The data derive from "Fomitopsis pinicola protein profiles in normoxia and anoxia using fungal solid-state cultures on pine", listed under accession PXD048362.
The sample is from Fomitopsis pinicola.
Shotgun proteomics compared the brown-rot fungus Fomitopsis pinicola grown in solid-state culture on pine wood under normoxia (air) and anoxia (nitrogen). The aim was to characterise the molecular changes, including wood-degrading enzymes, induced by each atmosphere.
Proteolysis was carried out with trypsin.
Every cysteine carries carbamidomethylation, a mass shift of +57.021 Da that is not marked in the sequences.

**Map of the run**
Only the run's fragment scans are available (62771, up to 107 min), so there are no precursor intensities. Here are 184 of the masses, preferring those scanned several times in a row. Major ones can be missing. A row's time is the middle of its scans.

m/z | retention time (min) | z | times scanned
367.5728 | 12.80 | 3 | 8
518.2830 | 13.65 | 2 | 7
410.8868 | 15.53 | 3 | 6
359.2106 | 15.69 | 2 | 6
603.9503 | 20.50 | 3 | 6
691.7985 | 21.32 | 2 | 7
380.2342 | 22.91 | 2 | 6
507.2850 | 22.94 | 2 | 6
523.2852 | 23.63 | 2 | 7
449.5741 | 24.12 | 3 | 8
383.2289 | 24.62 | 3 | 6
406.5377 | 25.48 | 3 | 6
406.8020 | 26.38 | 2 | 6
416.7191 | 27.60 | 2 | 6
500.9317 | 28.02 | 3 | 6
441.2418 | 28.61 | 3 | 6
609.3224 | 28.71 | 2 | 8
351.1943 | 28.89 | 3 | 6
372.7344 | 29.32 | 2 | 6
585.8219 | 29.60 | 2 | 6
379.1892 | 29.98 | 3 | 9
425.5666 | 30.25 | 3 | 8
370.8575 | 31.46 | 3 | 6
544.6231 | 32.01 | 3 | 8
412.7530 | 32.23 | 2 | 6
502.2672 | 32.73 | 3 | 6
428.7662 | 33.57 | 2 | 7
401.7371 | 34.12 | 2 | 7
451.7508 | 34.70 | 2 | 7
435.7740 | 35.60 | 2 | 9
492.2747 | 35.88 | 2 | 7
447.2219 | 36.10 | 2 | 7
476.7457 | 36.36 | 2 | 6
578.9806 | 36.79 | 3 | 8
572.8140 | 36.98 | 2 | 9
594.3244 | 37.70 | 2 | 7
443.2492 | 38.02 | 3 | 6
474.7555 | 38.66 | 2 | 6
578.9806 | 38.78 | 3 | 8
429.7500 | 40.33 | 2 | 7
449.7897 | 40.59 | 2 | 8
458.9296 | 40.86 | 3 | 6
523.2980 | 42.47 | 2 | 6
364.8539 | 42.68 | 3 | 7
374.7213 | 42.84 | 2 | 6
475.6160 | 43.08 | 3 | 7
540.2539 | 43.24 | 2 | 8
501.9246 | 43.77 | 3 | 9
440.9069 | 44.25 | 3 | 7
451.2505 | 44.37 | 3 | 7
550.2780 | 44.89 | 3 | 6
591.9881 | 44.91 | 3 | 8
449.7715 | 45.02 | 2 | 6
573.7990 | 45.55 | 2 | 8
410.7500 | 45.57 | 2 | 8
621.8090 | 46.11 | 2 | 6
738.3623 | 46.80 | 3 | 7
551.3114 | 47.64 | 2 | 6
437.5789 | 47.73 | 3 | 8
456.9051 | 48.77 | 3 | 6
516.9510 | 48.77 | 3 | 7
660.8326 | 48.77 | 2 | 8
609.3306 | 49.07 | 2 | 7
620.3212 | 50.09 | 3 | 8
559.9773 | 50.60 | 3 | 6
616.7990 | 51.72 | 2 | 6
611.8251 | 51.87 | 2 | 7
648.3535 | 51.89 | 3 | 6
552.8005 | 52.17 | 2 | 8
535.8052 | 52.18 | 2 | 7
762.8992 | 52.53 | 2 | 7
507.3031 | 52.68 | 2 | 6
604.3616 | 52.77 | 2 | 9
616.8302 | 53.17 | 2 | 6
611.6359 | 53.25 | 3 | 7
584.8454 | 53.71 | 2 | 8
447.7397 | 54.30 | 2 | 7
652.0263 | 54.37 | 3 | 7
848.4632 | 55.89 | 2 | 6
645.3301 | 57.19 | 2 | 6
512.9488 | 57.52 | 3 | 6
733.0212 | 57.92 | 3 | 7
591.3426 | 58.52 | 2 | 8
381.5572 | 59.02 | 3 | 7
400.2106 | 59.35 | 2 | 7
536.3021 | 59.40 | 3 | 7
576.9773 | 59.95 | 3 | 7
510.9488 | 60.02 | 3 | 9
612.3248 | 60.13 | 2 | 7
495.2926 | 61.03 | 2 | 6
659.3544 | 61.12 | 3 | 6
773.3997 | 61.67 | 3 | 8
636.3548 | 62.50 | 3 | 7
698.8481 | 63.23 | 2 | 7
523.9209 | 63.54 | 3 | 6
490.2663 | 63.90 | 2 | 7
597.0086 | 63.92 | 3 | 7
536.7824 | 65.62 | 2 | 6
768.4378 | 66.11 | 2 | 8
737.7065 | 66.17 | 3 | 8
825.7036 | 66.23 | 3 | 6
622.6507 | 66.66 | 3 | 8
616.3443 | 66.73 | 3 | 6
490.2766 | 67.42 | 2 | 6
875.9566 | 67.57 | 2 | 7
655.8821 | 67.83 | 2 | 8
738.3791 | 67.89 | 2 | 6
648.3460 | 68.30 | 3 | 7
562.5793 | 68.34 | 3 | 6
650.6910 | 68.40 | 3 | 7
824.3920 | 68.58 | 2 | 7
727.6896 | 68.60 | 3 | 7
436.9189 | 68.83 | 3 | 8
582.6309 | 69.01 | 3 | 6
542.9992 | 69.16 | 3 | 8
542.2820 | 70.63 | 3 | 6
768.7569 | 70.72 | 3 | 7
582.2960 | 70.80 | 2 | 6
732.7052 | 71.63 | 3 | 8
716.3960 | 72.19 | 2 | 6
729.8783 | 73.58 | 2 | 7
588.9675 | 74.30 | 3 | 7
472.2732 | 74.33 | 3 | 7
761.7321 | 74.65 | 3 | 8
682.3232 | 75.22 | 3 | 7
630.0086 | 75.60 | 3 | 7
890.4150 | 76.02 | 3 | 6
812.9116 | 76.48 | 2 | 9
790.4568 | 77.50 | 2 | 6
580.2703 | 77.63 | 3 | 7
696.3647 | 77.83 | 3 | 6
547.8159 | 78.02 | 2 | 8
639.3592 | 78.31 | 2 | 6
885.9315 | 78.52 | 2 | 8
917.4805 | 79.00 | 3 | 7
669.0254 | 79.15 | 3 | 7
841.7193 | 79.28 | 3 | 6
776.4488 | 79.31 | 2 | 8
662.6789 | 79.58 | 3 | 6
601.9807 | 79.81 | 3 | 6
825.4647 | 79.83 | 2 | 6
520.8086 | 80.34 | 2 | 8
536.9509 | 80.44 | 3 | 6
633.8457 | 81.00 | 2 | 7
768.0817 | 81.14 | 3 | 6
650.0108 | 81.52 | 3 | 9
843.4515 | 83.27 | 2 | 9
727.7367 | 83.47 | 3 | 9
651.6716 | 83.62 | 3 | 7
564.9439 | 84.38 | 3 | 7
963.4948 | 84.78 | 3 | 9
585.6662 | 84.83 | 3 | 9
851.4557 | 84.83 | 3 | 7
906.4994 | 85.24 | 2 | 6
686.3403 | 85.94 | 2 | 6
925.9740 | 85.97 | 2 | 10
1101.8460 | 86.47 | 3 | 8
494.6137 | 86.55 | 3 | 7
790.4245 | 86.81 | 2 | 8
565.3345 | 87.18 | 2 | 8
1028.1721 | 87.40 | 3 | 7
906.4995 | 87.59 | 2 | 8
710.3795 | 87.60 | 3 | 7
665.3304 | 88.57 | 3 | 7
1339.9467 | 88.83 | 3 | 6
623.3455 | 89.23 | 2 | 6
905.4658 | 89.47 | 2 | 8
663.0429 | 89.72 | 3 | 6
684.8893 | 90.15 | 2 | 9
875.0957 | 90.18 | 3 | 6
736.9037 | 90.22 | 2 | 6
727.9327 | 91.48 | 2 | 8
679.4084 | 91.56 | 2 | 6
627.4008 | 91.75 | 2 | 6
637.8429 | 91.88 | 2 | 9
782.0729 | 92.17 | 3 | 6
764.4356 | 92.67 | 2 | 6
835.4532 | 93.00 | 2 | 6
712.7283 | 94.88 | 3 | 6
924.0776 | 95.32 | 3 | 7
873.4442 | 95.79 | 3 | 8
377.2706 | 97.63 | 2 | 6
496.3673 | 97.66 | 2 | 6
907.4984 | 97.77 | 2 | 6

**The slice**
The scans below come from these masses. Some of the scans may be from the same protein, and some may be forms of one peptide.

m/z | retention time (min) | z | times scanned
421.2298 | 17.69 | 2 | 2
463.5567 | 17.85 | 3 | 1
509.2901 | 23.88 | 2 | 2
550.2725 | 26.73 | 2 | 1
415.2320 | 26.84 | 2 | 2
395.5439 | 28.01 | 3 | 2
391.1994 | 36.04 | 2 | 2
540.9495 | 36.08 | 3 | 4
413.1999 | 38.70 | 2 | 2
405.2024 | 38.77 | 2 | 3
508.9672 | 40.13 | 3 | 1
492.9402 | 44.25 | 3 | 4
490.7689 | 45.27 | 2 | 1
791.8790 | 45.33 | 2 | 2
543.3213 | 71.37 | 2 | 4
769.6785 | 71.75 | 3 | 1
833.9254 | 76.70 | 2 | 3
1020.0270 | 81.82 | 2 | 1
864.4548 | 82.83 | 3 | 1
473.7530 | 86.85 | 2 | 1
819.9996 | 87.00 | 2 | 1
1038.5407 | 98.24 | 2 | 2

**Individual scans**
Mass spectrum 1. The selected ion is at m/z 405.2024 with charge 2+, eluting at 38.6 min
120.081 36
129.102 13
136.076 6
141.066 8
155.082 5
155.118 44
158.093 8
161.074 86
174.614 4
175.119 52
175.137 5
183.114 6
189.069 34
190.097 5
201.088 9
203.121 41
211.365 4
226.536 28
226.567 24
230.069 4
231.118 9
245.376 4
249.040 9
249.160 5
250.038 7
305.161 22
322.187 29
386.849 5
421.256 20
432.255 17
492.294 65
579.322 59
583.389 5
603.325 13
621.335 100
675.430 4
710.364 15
Peak identities:
- 175.12: y1 +R
- 322.19: y2 +F
- 421.26: y3 +V
- 492.29: y4 +A
- 621.34: y5 +E
- 189.07: b2 +GM
- 158.09: y1-NH3
- 305.16: y2-NH3
- 603.33: y5-H2O
- 161.07: a2
- 201.09: internal-EA
- 120.08: F immonium
Matches: {"GMEAVFR": "very likely, 90%"}
Source protein: NADP-dependent oxidoreductase domain-containing protein (FOMPIDRAFT_128439, S8FL78, Fomitopsis schrenkii)

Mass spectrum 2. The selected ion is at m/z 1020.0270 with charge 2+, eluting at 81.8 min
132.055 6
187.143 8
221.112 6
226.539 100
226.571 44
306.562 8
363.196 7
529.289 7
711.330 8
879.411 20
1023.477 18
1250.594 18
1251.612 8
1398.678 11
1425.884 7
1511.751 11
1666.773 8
Peak identities:
- 711.33: y6
- 879.41: y8 +PA
- 1023.48: y10 +GS
- 1250.59: y13 +GGI
- 529.29: b5
- 187.14: a2
Matches: {"TLTNVLFGGIGSPAAQSDYK": "very likely, 90%"}
Source protein: NAD(P) transhydrogenase, mitochondrial (FOMPIDRAFT_125008, S8ELV9, Fomitopsis schrenkii)

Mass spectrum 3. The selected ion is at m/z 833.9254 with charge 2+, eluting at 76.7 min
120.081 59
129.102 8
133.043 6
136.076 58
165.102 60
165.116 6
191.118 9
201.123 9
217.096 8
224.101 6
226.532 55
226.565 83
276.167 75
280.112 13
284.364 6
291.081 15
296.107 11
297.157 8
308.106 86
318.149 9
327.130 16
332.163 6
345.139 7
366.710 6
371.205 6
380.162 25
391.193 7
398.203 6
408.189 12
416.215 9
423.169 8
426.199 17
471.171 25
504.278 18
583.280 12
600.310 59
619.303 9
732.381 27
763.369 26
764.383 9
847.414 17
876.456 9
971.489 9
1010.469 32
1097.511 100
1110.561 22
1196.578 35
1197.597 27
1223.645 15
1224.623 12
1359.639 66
Peak identities:
- 600.31: y5
- 763.37: y6 +Y
- 876.46: y7 +L
- 1110.56: y9 +SF
- 1223.65: y10 +I
- 345.14: b4
- 129.10: y1-H2O
- 371.21: y3-H2O
- 583.28: y5-NH3
- 732.38: y13-NH3++
- 327.13: b4-H2O
- 426.20: b5-H2O
- 120.08: F immonium
- 136.08: Y immonium
Matches: {"EGGTVISFLYPNQNK": "very likely, 90%"}
Source protein: NAD(P) transhydrogenase, mitochondrial (FOMPIDRAFT_125008, S8ELV9, Fomitopsis schrenkii)
Another precursor seems to contribute: FCYVSYDLDLDTR/2 at m/z 833.87, with y2 276.17, b2 308.11, y3 391.19, b3 471.17, y4 504.28, y5 619.30, y7 847.41, y9 1097.51, y10 1196.58, y11 1359.64

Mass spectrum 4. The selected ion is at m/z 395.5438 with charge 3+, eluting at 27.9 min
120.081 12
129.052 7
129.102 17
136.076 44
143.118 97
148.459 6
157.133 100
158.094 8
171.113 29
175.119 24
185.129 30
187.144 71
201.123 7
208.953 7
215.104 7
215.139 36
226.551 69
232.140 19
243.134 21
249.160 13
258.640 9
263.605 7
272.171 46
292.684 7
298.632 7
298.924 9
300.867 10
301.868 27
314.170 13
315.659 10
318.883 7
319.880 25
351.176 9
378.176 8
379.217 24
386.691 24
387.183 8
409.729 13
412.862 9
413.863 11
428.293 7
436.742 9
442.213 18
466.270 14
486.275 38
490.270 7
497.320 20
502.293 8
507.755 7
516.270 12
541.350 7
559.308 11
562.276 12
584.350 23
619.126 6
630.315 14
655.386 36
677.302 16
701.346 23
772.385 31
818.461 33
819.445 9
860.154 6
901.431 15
Peak identities:
- 175.12: y1 +R
- 232.14: y2 +G
- 516.27: y4 +HF
- 258.64: y4++
- 630.32: y5 +N
- 315.66: y5++
- 701.35: y6 +A
- 351.18: y6++
- 772.39: y7 +A
- 386.69: y7++
- 901.43: y8 +E
- 507.76: y9++ +L
- 171.11: b2 +AV
- 158.09: y1-NH3
- 378.18: y7-NH3++
- 442.21: y8-H2O++
- 466.27: b5-H2O
- 143.12: a2
- 314.17: internal-LEA
- 120.08: F immonium
Matches: {"AVLEAANHFGR": "near certain, 99%"}
Source protein: NAD(P) transhydrogenase, mitochondrial (FOMPIDRAFT_125008, S8ELV9, Fomitopsis schrenkii)

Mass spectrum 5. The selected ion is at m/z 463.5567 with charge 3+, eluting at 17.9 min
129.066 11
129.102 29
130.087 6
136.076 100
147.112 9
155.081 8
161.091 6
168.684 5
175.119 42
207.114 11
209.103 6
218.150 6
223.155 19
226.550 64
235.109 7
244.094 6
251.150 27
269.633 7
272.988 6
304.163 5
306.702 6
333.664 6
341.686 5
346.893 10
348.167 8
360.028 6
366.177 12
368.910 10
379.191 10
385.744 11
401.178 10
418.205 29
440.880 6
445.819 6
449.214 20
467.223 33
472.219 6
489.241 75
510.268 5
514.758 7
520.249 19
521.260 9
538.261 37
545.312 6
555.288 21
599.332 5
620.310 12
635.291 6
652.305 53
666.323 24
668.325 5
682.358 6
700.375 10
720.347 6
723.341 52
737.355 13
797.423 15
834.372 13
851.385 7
Peak identities:
- 175.12: y1 +R
- 304.16: y2 +E
- 418.21: y3 +N
- 489.24: y4 +A
- 652.31: y5 +Y
- 723.34: y6 +A
- 251.15: b2 +HI
- 366.18: b3 +D
- 467.22: b4 +T
- 538.26: b5 +A
- 269.63: b5++
- 666.32: b6 +Q
- 333.66: b6++
- 737.36: b7 +A
- 401.18: y3-NH3
- 472.22: y4-NH3
- 834.37: y7-NH3
- 348.17: b3-H2O
- 449.21: b4-H2O
- 520.25: b5-H2O
- 223.16: a2
- 510.27: a5
- 207.11: internal-AY-CO
- 235.11: internal-AY
- 244.09: internal-NE
- 136.08: Y immonium
Matches: {"HIDTAQAYANER": "near certain, 99%"}
Source protein: NADP-dependent oxidoreductase domain-containing protein (FOMPIDRAFT_128439, S8FL78, Fomitopsis schrenkii)

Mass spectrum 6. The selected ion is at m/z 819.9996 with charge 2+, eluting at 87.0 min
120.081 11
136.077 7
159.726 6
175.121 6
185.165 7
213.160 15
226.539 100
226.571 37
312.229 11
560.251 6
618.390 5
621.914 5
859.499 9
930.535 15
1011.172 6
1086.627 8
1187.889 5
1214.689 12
Peak identities:
- 175.12: y1 +R
- 859.50: y9
- 930.54: y10 +A
- 1086.63: y12 +GV
- 1214.69: y14 +GA
- 213.16: b2 +VL
- 312.23: b3 +V
- 185.17: a2
Matches: {"VLVIGAGVAGLSAIATAR": "very likely, 90%"}
Source protein: NAD(P) transhydrogenase, mitochondrial (FOMPIDRAFT_125008, S8ELV9, Fomitopsis schrenkii)

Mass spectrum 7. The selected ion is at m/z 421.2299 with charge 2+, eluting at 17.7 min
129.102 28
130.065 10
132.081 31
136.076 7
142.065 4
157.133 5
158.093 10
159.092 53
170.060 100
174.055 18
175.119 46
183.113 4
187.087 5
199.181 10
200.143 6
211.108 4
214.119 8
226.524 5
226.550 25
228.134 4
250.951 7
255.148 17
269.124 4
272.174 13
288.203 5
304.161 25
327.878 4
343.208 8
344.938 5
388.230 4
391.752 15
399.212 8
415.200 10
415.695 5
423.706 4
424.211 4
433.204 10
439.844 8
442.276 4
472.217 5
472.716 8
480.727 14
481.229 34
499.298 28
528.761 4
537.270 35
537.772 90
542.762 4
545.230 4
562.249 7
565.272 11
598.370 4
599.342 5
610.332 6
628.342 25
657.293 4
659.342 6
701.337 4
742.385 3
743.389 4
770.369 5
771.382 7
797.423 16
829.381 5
Peak identities:
- 175.12: y1 +R
- 272.17: y2 +P
- 343.21: y3 +A
- 442.28: y4 +V
- 499.30: y5 +G
- 628.34: y6 +E
- 214.12: b3 +GGV
- 158.09: y1-NH3
- 255.15: y2-NH3
- 610.33: y6-H2O
Matches: {"GGVEGVAPR": "near certain, 99%"}
Source protein: Derlin (FOMPIDRAFT_1129502, S8E0G9, Fomitopsis schrenkii)

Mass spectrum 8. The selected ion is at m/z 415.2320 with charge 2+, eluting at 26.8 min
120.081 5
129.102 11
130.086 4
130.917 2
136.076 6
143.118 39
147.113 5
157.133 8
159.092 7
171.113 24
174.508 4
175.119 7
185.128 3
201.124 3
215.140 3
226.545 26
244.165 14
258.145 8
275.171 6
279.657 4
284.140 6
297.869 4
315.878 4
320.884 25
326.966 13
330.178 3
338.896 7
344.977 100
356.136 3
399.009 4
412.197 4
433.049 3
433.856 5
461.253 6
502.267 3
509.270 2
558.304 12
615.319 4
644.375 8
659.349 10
Peak identities:
- 147.11: y1 +K
- 275.17: y2 +Q
- 461.25: y3 +W
- 558.30: y4 +P
- 279.66: y4++
- 659.35: y5 +T
- 330.18: y5++
- 171.11: b2 +AV
- 129.10: y1-H2O
- 130.09: y1-NH3
- 258.15: y2-NH3
- 143.12: a2
- 244.17: a3
- 412.20: internal-PWQ
- 159.09: W immonium
Matches: {"AVTPWQK": "near certain, 99%"}
Source protein: NAD(P) transhydrogenase, mitochondrial (FOMPIDRAFT_125008, S8ELV9, Fomitopsis schrenkii)

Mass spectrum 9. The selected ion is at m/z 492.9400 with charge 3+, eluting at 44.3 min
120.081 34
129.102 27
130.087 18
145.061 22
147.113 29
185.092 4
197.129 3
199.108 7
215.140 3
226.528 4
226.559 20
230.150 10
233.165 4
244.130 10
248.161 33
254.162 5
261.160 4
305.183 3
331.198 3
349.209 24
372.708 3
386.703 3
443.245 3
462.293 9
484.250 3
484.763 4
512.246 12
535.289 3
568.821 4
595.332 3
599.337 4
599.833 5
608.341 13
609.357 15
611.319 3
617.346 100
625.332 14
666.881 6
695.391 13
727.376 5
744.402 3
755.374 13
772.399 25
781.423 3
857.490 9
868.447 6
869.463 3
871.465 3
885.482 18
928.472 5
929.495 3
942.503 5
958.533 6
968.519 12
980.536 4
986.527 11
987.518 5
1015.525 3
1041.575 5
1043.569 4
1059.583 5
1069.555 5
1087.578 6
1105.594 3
Peak identities:
- 147.11: y1 +K
- 248.16: y2 +T
- 349.21: y3 +T
- 462.29: y4 +L
- 609.36: y5 +F
- 305.18: y5++
- 980.54: y8 +EEI
- 568.82: y9++ +R
- 617.35: y10++ +P
- 666.88: y11++ +V
- 695.39: y12++ +G
- 145.06: b2 +SG
- 244.13: b3 +V
- 755.37: b7
- 868.45: b8 +I
- 1015.53: b9 +F
- 129.10: y1-H2O
- 130.09: y1-NH3
- 230.15: y2-H2O
- 331.20: y3-H2O
- 608.34: y10-H2O++
- 727.38: a7
- 197.13: internal-VP
- 215.14: internal-LT
- 233.17: internal-IF-CO
- 254.16: internal-PR
- 261.16: internal-IF
- 512.25: internal-PREE
- 625.33: internal-PREEI
- 772.40: internal-PREEIF
- 120.08: F immonium
Matches: {"SGVPREEIFLTTK": "near certain, 99%"}
Source protein: NADP-dependent oxidoreductase domain-containing protein (FOMPIDRAFT_128439, S8FL78, Fomitopsis schrenkii)

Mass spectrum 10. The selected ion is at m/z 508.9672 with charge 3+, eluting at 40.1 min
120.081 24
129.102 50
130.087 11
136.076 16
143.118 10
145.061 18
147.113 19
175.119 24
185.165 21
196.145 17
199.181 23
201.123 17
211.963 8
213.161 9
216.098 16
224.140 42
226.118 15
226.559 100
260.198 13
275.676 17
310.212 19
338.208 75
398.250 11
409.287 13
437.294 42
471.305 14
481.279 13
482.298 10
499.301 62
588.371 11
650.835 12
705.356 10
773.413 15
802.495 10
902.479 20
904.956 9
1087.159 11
Peak identities:
- 147.11: y1 +K
- 260.20: y2 +I
- 588.37: y5 +TNL
- 398.25: b4
- 499.30: b5 +T
- 129.10: y1-H2O
- 130.09: y1-NH3
- 120.08: b2-NH3++
- 471.31: a5
Matches: {"RVAATPQNVTNLIK": "very likely, 90%"}
Source protein: NAD(P) transhydrogenase, mitochondrial (FOMPIDRAFT_125008, S8ELV9, Fomitopsis schrenkii)

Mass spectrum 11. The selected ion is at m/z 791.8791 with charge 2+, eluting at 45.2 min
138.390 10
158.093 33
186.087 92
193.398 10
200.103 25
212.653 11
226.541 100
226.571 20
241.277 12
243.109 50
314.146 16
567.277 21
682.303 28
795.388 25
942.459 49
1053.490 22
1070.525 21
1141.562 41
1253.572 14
Peak identities:
- 567.28: y4
- 682.30: y5 +D
- 795.39: y6 +L
- 942.46: y7 +F
- 1070.53: y8 +Q
- 1141.56: y9 +A
- 186.09: b2 +NA
- 243.11: b3 +G
- 314.15: b4 +A
- 1053.49: y8-NH3
- 158.09: a2
- 200.10: internal-AQ
Matches: {"NAGAQAQFLDEQYK": "near certain, 99%"}
Source protein: NAD(P) transhydrogenase, mitochondrial (FOMPIDRAFT_125008, S8ELV9, Fomitopsis schrenkii)

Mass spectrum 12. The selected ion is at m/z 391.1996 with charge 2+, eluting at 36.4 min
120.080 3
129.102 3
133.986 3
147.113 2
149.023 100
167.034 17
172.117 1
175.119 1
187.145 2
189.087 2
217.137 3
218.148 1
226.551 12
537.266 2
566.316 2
Peak identities:
- 147.11: y1 +K
- 218.15: y2 +A
- 537.27: y5 +FGD
- 129.10: y1-H2O
- 217.14: a2
- 120.08: F immonium
Matches: {"MLFGDAK": "very likely, 90%"}
Source protein: NAD(P) transhydrogenase, mitochondrial (FOMPIDRAFT_125008, S8ELV9, Fomitopsis schrenkii)

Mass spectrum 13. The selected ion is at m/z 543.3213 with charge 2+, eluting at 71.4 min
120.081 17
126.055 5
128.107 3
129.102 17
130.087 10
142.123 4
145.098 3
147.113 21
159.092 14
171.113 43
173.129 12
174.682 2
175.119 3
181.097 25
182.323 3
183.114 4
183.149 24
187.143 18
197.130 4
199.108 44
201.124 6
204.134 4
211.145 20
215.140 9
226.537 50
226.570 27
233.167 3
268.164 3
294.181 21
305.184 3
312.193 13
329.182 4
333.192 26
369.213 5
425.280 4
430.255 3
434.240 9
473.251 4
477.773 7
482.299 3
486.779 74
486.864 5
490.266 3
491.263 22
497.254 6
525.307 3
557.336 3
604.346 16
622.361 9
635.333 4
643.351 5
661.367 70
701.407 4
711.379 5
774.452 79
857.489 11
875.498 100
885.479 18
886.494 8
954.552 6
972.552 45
Peak identities:
- 147.11: y1 +K
- 333.19: y2 +W
- 434.24: y3 +T
- 491.26: y4 +G
- 604.35: y5 +L
- 661.37: y6 +G
- 774.45: y7 +L
- 875.50: y8 +T
- 972.55: y9 +P
- 486.78: y9++
- 211.15: b2 +IP
- 312.19: b3 +T
- 425.28: b4 +L
- 482.30: b5 +G
- 129.10: y1-H2O
- 130.09: y1-NH3
- 473.25: y4-H2O
- 643.35: y6-H2O
- 857.49: y8-H2O
- 477.77: y9-H2O++
- 294.18: b3-H2O
- 183.15: a2
- 171.11: internal-LG
- 181.10: internal-PT-H2O
- 187.14: internal-TL-CO
- 197.13: internal-TL-H2O
- 199.11: internal-PT
- 215.14: internal-TL
- 329.18: internal-GLGT
- 369.21: internal-PTLG
- 159.09: W immonium
Matches: {"IPTLGLGTWK": "near certain, 99%"}
Source protein: NADP-dependent oxidoreductase domain-containing protein (FOMPIDRAFT_128439, S8FL78, Fomitopsis schrenkii)

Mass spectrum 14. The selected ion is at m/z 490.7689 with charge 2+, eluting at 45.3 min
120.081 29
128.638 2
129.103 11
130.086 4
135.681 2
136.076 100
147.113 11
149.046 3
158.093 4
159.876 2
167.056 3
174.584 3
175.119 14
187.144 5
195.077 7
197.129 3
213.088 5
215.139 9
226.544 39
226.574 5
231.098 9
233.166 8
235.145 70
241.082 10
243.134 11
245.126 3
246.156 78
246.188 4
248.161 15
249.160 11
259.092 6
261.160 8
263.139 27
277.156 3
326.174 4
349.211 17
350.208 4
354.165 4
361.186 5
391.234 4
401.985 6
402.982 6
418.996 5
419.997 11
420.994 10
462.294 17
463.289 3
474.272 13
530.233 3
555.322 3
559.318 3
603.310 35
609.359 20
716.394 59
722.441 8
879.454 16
Compared with scan 9, this peptide measures about 496.27 Da lighter. Shared peaks include scan 9's y1, y2, y3, y4 and y5. Moved by the same mass: that scan's b7 to 259.09 (b2 here).
Peak identities:
- 147.11: y1 +K
- 248.16: y2 +T
- 349.21: y3 +T
- 462.29: y4 +L
- 609.36: y5 +F
- 722.44: y6 +I
- 259.09: b2 +EE
- 129.10: y1-H2O
- 130.09: y1-NH3
- 241.08: b2-H2O
- 354.17: b3-H2O
- 231.10: a2
- 120.08: F immonium
Matches: {"EEIFLTTK": "near certain, 98%"}
Source protein: NADP-dependent oxidoreductase domain-containing protein (FOMPIDRAFT_128439, S8FL78, Fomitopsis schrenkii)

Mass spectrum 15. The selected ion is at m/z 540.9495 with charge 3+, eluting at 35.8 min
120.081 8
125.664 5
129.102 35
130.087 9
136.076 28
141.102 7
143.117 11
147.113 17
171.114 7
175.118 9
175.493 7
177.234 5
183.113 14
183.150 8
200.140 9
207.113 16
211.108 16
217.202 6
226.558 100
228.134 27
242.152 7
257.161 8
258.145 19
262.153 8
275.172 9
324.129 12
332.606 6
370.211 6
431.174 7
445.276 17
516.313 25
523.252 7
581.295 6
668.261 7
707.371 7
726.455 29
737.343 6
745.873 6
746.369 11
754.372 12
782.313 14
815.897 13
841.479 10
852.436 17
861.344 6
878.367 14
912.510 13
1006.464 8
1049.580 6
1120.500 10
Peak identities:
- 147.11: y1 +K
- 275.17: y2 +Q
- 445.28: y4 +GL
- 516.31: y5 +A
- 726.46: y7 +PL
- 841.48: y8 +D
- 912.51: y9 +A
- 1049.58: y10 +H
- 754.37: y14++
- 228.13: b2 +LN
- 129.10: y1-H2O
- 130.09: y1-NH3
- 257.16: y2-H2O
- 258.15: y2-NH3
- 581.30: y11-NH3++
- 745.87: y14-NH3++
- 211.11: b2-NH3
- 878.37: b8-NH3
- 200.14: a2
- 242.15: internal-LAG
- 324.13: internal-HAD
- 370.21: internal-AGLQ
- 746.37: y14-NH3++ isotope
Matches: {"LNNTEHADPLAGLQK": "near certain, 99%"}
Source protein: NADP-dependent oxidoreductase domain-containing protein (FOMPIDRAFT_128439, S8FL78, Fomitopsis schrenkii)

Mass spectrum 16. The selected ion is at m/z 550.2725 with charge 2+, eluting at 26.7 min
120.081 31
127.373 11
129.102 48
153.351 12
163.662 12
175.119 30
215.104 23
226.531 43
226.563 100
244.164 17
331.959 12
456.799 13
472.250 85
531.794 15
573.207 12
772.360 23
Peak identities:
- 175.12: y1 +R
- 472.25: y4 +PAE
- 772.36: y7 +NAD
- 215.10: b2 +VD
Matches: {"VDINADPAER": "very likely, 90%"}
Source protein: C3H1-type domain-containing protein (FOMPIDRAFT_1121459, S8FRP7, Fomitopsis schrenkii)

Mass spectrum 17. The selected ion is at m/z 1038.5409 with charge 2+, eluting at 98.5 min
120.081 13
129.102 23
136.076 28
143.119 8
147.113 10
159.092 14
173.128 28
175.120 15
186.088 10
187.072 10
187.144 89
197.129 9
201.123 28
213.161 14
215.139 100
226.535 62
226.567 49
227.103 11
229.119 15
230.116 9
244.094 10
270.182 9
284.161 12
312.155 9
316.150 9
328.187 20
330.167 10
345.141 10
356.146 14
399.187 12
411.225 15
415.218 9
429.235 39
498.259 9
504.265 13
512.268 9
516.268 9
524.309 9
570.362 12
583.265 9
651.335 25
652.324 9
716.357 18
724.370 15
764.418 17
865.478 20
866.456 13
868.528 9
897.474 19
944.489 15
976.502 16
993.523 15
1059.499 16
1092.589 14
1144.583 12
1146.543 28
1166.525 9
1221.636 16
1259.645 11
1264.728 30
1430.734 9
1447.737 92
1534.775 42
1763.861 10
Peak identities:
- 147.11: y1 +K
- 504.27: y4 +DIE
- 651.34: y5 +F
- 764.42: y6 +L
- 865.48: y7 +T
- 993.52: y8 +Q
- 1092.59: y9 +V
- 1221.64: y10 +E
- 1447.74: y12 +PE
- 724.37: y12++
- 1534.78: y13 +S
- 215.14: b2 +TI
- 429.24: b4 +VD
- 129.10: y1-H2O
- 976.50: y8-NH3
- 197.13: b2-H2O
- 411.23: b4-H2O
- 524.31: b5-H2O
- 187.14: a2
- 173.13: internal-LS-CO
- 201.12: internal-LS
- 213.16: internal-IV
- 227.10: internal-PE
- 229.12: internal-DL
- 230.12: internal-QT
- 316.15: internal-DLS
- 328.19: internal-IVD
- 356.15: internal-PEE
- 415.22: internal-VDLS
- 120.08: F immonium
Matches: {"TIVDLSPEEVQTLFDIEK": "very likely, 95%"}
Source protein: NADP-dependent oxidoreductase domain-containing protein (FOMPIDRAFT_128439, S8FL78, Fomitopsis schrenkii)

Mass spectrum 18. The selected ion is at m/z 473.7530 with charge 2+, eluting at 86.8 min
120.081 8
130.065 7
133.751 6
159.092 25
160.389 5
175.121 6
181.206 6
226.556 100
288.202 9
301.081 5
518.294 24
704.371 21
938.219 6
Peak identities:
- 175.12: y1 +R
- 288.20: y2 +I
- 518.29: y4 +TE
- 704.37: y5 +W
- 159.09: W immonium
Matches: {"(ac)-SLWTEIR": "very likely, 95%"}
Source protein: Derlin (FOMPIDRAFT_1129502, S8E0G9, Fomitopsis schrenkii)

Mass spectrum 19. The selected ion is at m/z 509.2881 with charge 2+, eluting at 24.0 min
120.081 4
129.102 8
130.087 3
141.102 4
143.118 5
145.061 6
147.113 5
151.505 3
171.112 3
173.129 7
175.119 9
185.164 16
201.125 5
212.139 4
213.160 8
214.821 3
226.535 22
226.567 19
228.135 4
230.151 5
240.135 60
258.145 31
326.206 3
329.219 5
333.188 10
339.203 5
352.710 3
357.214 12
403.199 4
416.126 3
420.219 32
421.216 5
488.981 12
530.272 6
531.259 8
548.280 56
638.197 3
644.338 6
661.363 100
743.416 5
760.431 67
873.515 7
Peak identities:
- 175.12: y1 +R
- 333.19: y3 +GT
- 420.22: y4 +S
- 548.28: y5 +Q
- 661.36: y6 +L
- 760.43: y7 +V
- 873.52: y8 +I
- 145.06: b2 +GS
- 258.15: b3 +I
- 357.21: b4 +V
- 530.27: y5-H2O
- 644.34: y6-NH3
- 240.14: b3-H2O
- 339.20: b4-H2O
- 230.15: a3
- 329.22: a4
- 173.13: internal-SI-CO
- 185.16: internal-IV-CO
- 201.13: internal-SI
- 213.16: internal-IV
Matches: {"GSIVLQSGTR": "near certain, 99%"}
Source protein: NAD(P) transhydrogenase, mitochondrial (FOMPIDRAFT_125008, S8ELV9, Fomitopsis schrenkii)

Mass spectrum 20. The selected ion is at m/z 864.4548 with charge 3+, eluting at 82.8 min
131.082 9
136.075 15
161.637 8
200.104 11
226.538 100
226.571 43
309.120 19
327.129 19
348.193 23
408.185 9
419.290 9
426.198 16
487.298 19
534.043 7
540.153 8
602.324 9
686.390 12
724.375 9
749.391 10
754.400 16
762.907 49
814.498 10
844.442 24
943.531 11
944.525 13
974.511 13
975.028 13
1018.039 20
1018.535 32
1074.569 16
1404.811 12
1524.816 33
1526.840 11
Peak identities:
- 487.30: y5
- 602.32: y6 +D
- 943.53: y9 +EIV
- 1524.82: y14
- 762.91: y14++
- 844.44: y15++ +Y
- 974.51: y17++ +FL
- 1018.04: y18++ +S
- 1074.57: y19++ +I
- 754.40: y14-NH3++
- 327.13: b4-H2O
- 426.20: b5-H2O
- 348.19: internal-ISF
- 136.08: Y immonium
- 1018.54: y18++ isotope
Matches: {"EGGTVISFLYPNQNKEIVDGLAAR": "very likely, 90%"}
Source protein: NAD(P) transhydrogenase, mitochondrial (FOMPIDRAFT_125008, S8ELV9, Fomitopsis schrenkii)

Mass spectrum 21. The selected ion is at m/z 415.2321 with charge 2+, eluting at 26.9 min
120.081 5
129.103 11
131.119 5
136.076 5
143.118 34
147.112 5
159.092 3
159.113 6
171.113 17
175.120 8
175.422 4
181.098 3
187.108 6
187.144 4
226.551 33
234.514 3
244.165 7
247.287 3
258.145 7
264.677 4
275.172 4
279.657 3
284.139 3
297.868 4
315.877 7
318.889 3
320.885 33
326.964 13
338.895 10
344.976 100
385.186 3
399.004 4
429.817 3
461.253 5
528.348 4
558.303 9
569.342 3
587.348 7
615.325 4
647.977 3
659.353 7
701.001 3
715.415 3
The same precursor as scan 8 and at about the same time. The peaks in common include that scan's b2, y1, y2, y3, y4, y4++ and y5.
Peak identities:
- 147.11: y1 +K
- 275.17: y2 +Q
- 461.25: y3 +W
- 558.30: y4 +P
- 279.66: y4++
- 659.35: y5 +T
- 171.11: b2 +AV
- 129.10: y1-H2O
- 258.15: y2-NH3
- 143.12: a2
- 244.17: a3
- 385.19: internal-TPW
- 159.09: W immonium
Matches: {"AVTPWQK": "near certain, 99%"}
Source protein: NAD(P) transhydrogenase, mitochondrial (FOMPIDRAFT_125008, S8ELV9, Fomitopsis schrenkii)

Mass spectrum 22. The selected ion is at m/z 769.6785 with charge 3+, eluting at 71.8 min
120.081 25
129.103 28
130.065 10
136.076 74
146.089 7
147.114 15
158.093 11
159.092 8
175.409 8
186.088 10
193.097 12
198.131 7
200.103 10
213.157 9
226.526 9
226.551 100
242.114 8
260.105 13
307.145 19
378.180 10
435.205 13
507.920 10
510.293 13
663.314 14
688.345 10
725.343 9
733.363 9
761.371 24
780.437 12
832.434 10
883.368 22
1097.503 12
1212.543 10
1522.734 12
Peak identities:
- 435.21: y3 +CKQ
- 883.37: y7
- 260.11: b2 +VC
- 186.09: b3-NH3++
- 120.08: F immonium
- 136.08: Y immonium
- 159.09: W immonium
Matches: {"VCKPFWTGYGDIGFEDCKQ": "toss-up, 60%", "other": "toss-up, 40%"}
Source protein: NADP-dependent oxidoreductase domain-containing protein (FOMPIDRAFT_128439, S8FL78, Fomitopsis schrenkii), if the peptide is right

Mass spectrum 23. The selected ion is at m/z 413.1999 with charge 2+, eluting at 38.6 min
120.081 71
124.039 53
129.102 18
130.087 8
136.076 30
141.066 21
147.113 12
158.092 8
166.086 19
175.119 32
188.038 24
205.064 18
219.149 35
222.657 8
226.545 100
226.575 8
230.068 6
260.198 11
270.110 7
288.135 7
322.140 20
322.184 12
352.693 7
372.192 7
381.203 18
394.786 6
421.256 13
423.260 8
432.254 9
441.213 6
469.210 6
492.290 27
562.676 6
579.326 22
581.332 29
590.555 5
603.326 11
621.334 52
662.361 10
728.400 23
Against scan 1, the neutral mass is about 16.00 Da heavier. The peaks in common include that scan's y1, y2, y3, y4 and y5. Shifted by that mass: scan 1's b2 to 205.06.
Peak identities:
- 175.12: y1 +R
- 322.18: y2 +F
- 421.26: y3 +V
- 492.29: y4 +A
- 621.33: y5 +E
- 205.06: b2 +GM(ox)
- 158.09: y1-NH3
- 603.33: y5-H2O
- 141.07: b2-CH4SO
- 270.11: b3-CH4SO
- 381.20: precursor-CH4SO++
- 120.08: F immonium
Matches: {"GM(ox)EAVFR": "very likely, 95%"}
Source protein: NADP-dependent oxidoreductase domain-containing protein (FOMPIDRAFT_128439, S8FL78, Fomitopsis schrenkii)

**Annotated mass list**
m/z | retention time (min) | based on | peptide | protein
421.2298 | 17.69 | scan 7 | GGVEGVAPR | Derlin (S8E0G9)
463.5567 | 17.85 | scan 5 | HIDTAQAYANER | NADP-dependent oxidoreductase domain-containing protein (S8FL78)
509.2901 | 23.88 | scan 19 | GSIVLQSGTR | NAD(P) transhydrogenase, mitochondrial (S8ELV9)
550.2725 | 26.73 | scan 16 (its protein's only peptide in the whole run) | VDINADPAER | C3H1-type domain-containing protein (S8FRP7) (rests on one peptide)
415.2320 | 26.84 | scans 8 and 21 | AVTPWQK | NAD(P) transhydrogenase, mitochondrial (S8ELV9)
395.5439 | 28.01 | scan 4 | AVLEAANHFGR | NAD(P) transhydrogenase, mitochondrial (S8ELV9)
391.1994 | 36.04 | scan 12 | MLFGDAK | NAD(P) transhydrogenase, mitochondrial (S8ELV9)
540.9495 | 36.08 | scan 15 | LNNTEHADPLAGLQK | NADP-dependent oxidoreductase domain-containing protein (S8FL78)
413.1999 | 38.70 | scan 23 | GM(ox)EAVFR | NADP-dependent oxidoreductase domain-containing protein (S8FL78)
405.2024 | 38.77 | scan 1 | GMEAVFR | NADP-dependent oxidoreductase domain-containing protein (S8FL78)
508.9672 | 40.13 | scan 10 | RVAATPQNVTNLIK | NAD(P) transhydrogenase, mitochondrial (S8ELV9)
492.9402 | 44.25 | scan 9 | SGVPREEIFLTTK | NADP-dependent oxidoreductase domain-containing protein (S8FL78)
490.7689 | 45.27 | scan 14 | EEIFLTTK | NADP-dependent oxidoreductase domain-containing protein (S8FL78)
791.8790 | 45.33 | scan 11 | NAGAQAQFLDEQYK | NAD(P) transhydrogenase, mitochondrial (S8ELV9)
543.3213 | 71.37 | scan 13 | IPTLGLGTWK | NADP-dependent oxidoreductase domain-containing protein (S8FL78)
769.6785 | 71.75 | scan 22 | VCKPFWTGYGDIGFEDCKQ (uncertain) | NADP-dependent oxidoreductase domain-containing protein (S8FL78), if the peptide is right
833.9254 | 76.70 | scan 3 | EGGTVISFLYPNQNK | NAD(P) transhydrogenase, mitochondrial (S8ELV9)
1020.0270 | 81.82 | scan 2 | TLTNVLFGGIGSPAAQSDYK | NAD(P) transhydrogenase, mitochondrial (S8ELV9)
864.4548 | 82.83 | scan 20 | EGGTVISFLYPNQNKEIVDGLAAR | NAD(P) transhydrogenase, mitochondrial (S8ELV9)
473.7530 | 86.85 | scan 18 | (ac)-SLWTEIR | Derlin (S8E0G9)
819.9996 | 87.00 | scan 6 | VLVIGAGVAGLSAIATAR | NAD(P) transhydrogenase, mitochondrial (S8ELV9)
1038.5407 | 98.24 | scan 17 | TIVDLSPEEVQTLFDIEK | NADP-dependent oxidoreductase domain-containing protein (S8FL78)

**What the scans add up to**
- Scans 1, 5, 9, 13, 14, 15, 17 and 23: 7 peptides of NADP-dependent oxidoreductase domain-containing protein (FOMPIDRAFT_128439, S8FL78, Fomitopsis schrenkii). These scans cover residues 15-24, 44-55, 64-91, 129-135 and 253-270 of its 294 residues. Scan 22 may belong here too.
- Scans 2, 3, 4, 6, 8, 10, 11, 12, 19, 20 and 21: 10 peptides of NAD(P) transhydrogenase, mitochondrial (FOMPIDRAFT_125008, S8ELV9, Fomitopsis schrenkii). These scans cover residues 53-66, 77-90, 125-148, 181-191, 208-225, 394-403, 431-437, 846-865 and 1024-1030 of its 1042 residues.
- Scans 7 and 18: 2 peptides of Derlin (FOMPIDRAFT_1129502, S8E0G9, Fomitopsis schrenkii). These scans cover residues 2-8 and 220-228 of its 250 residues.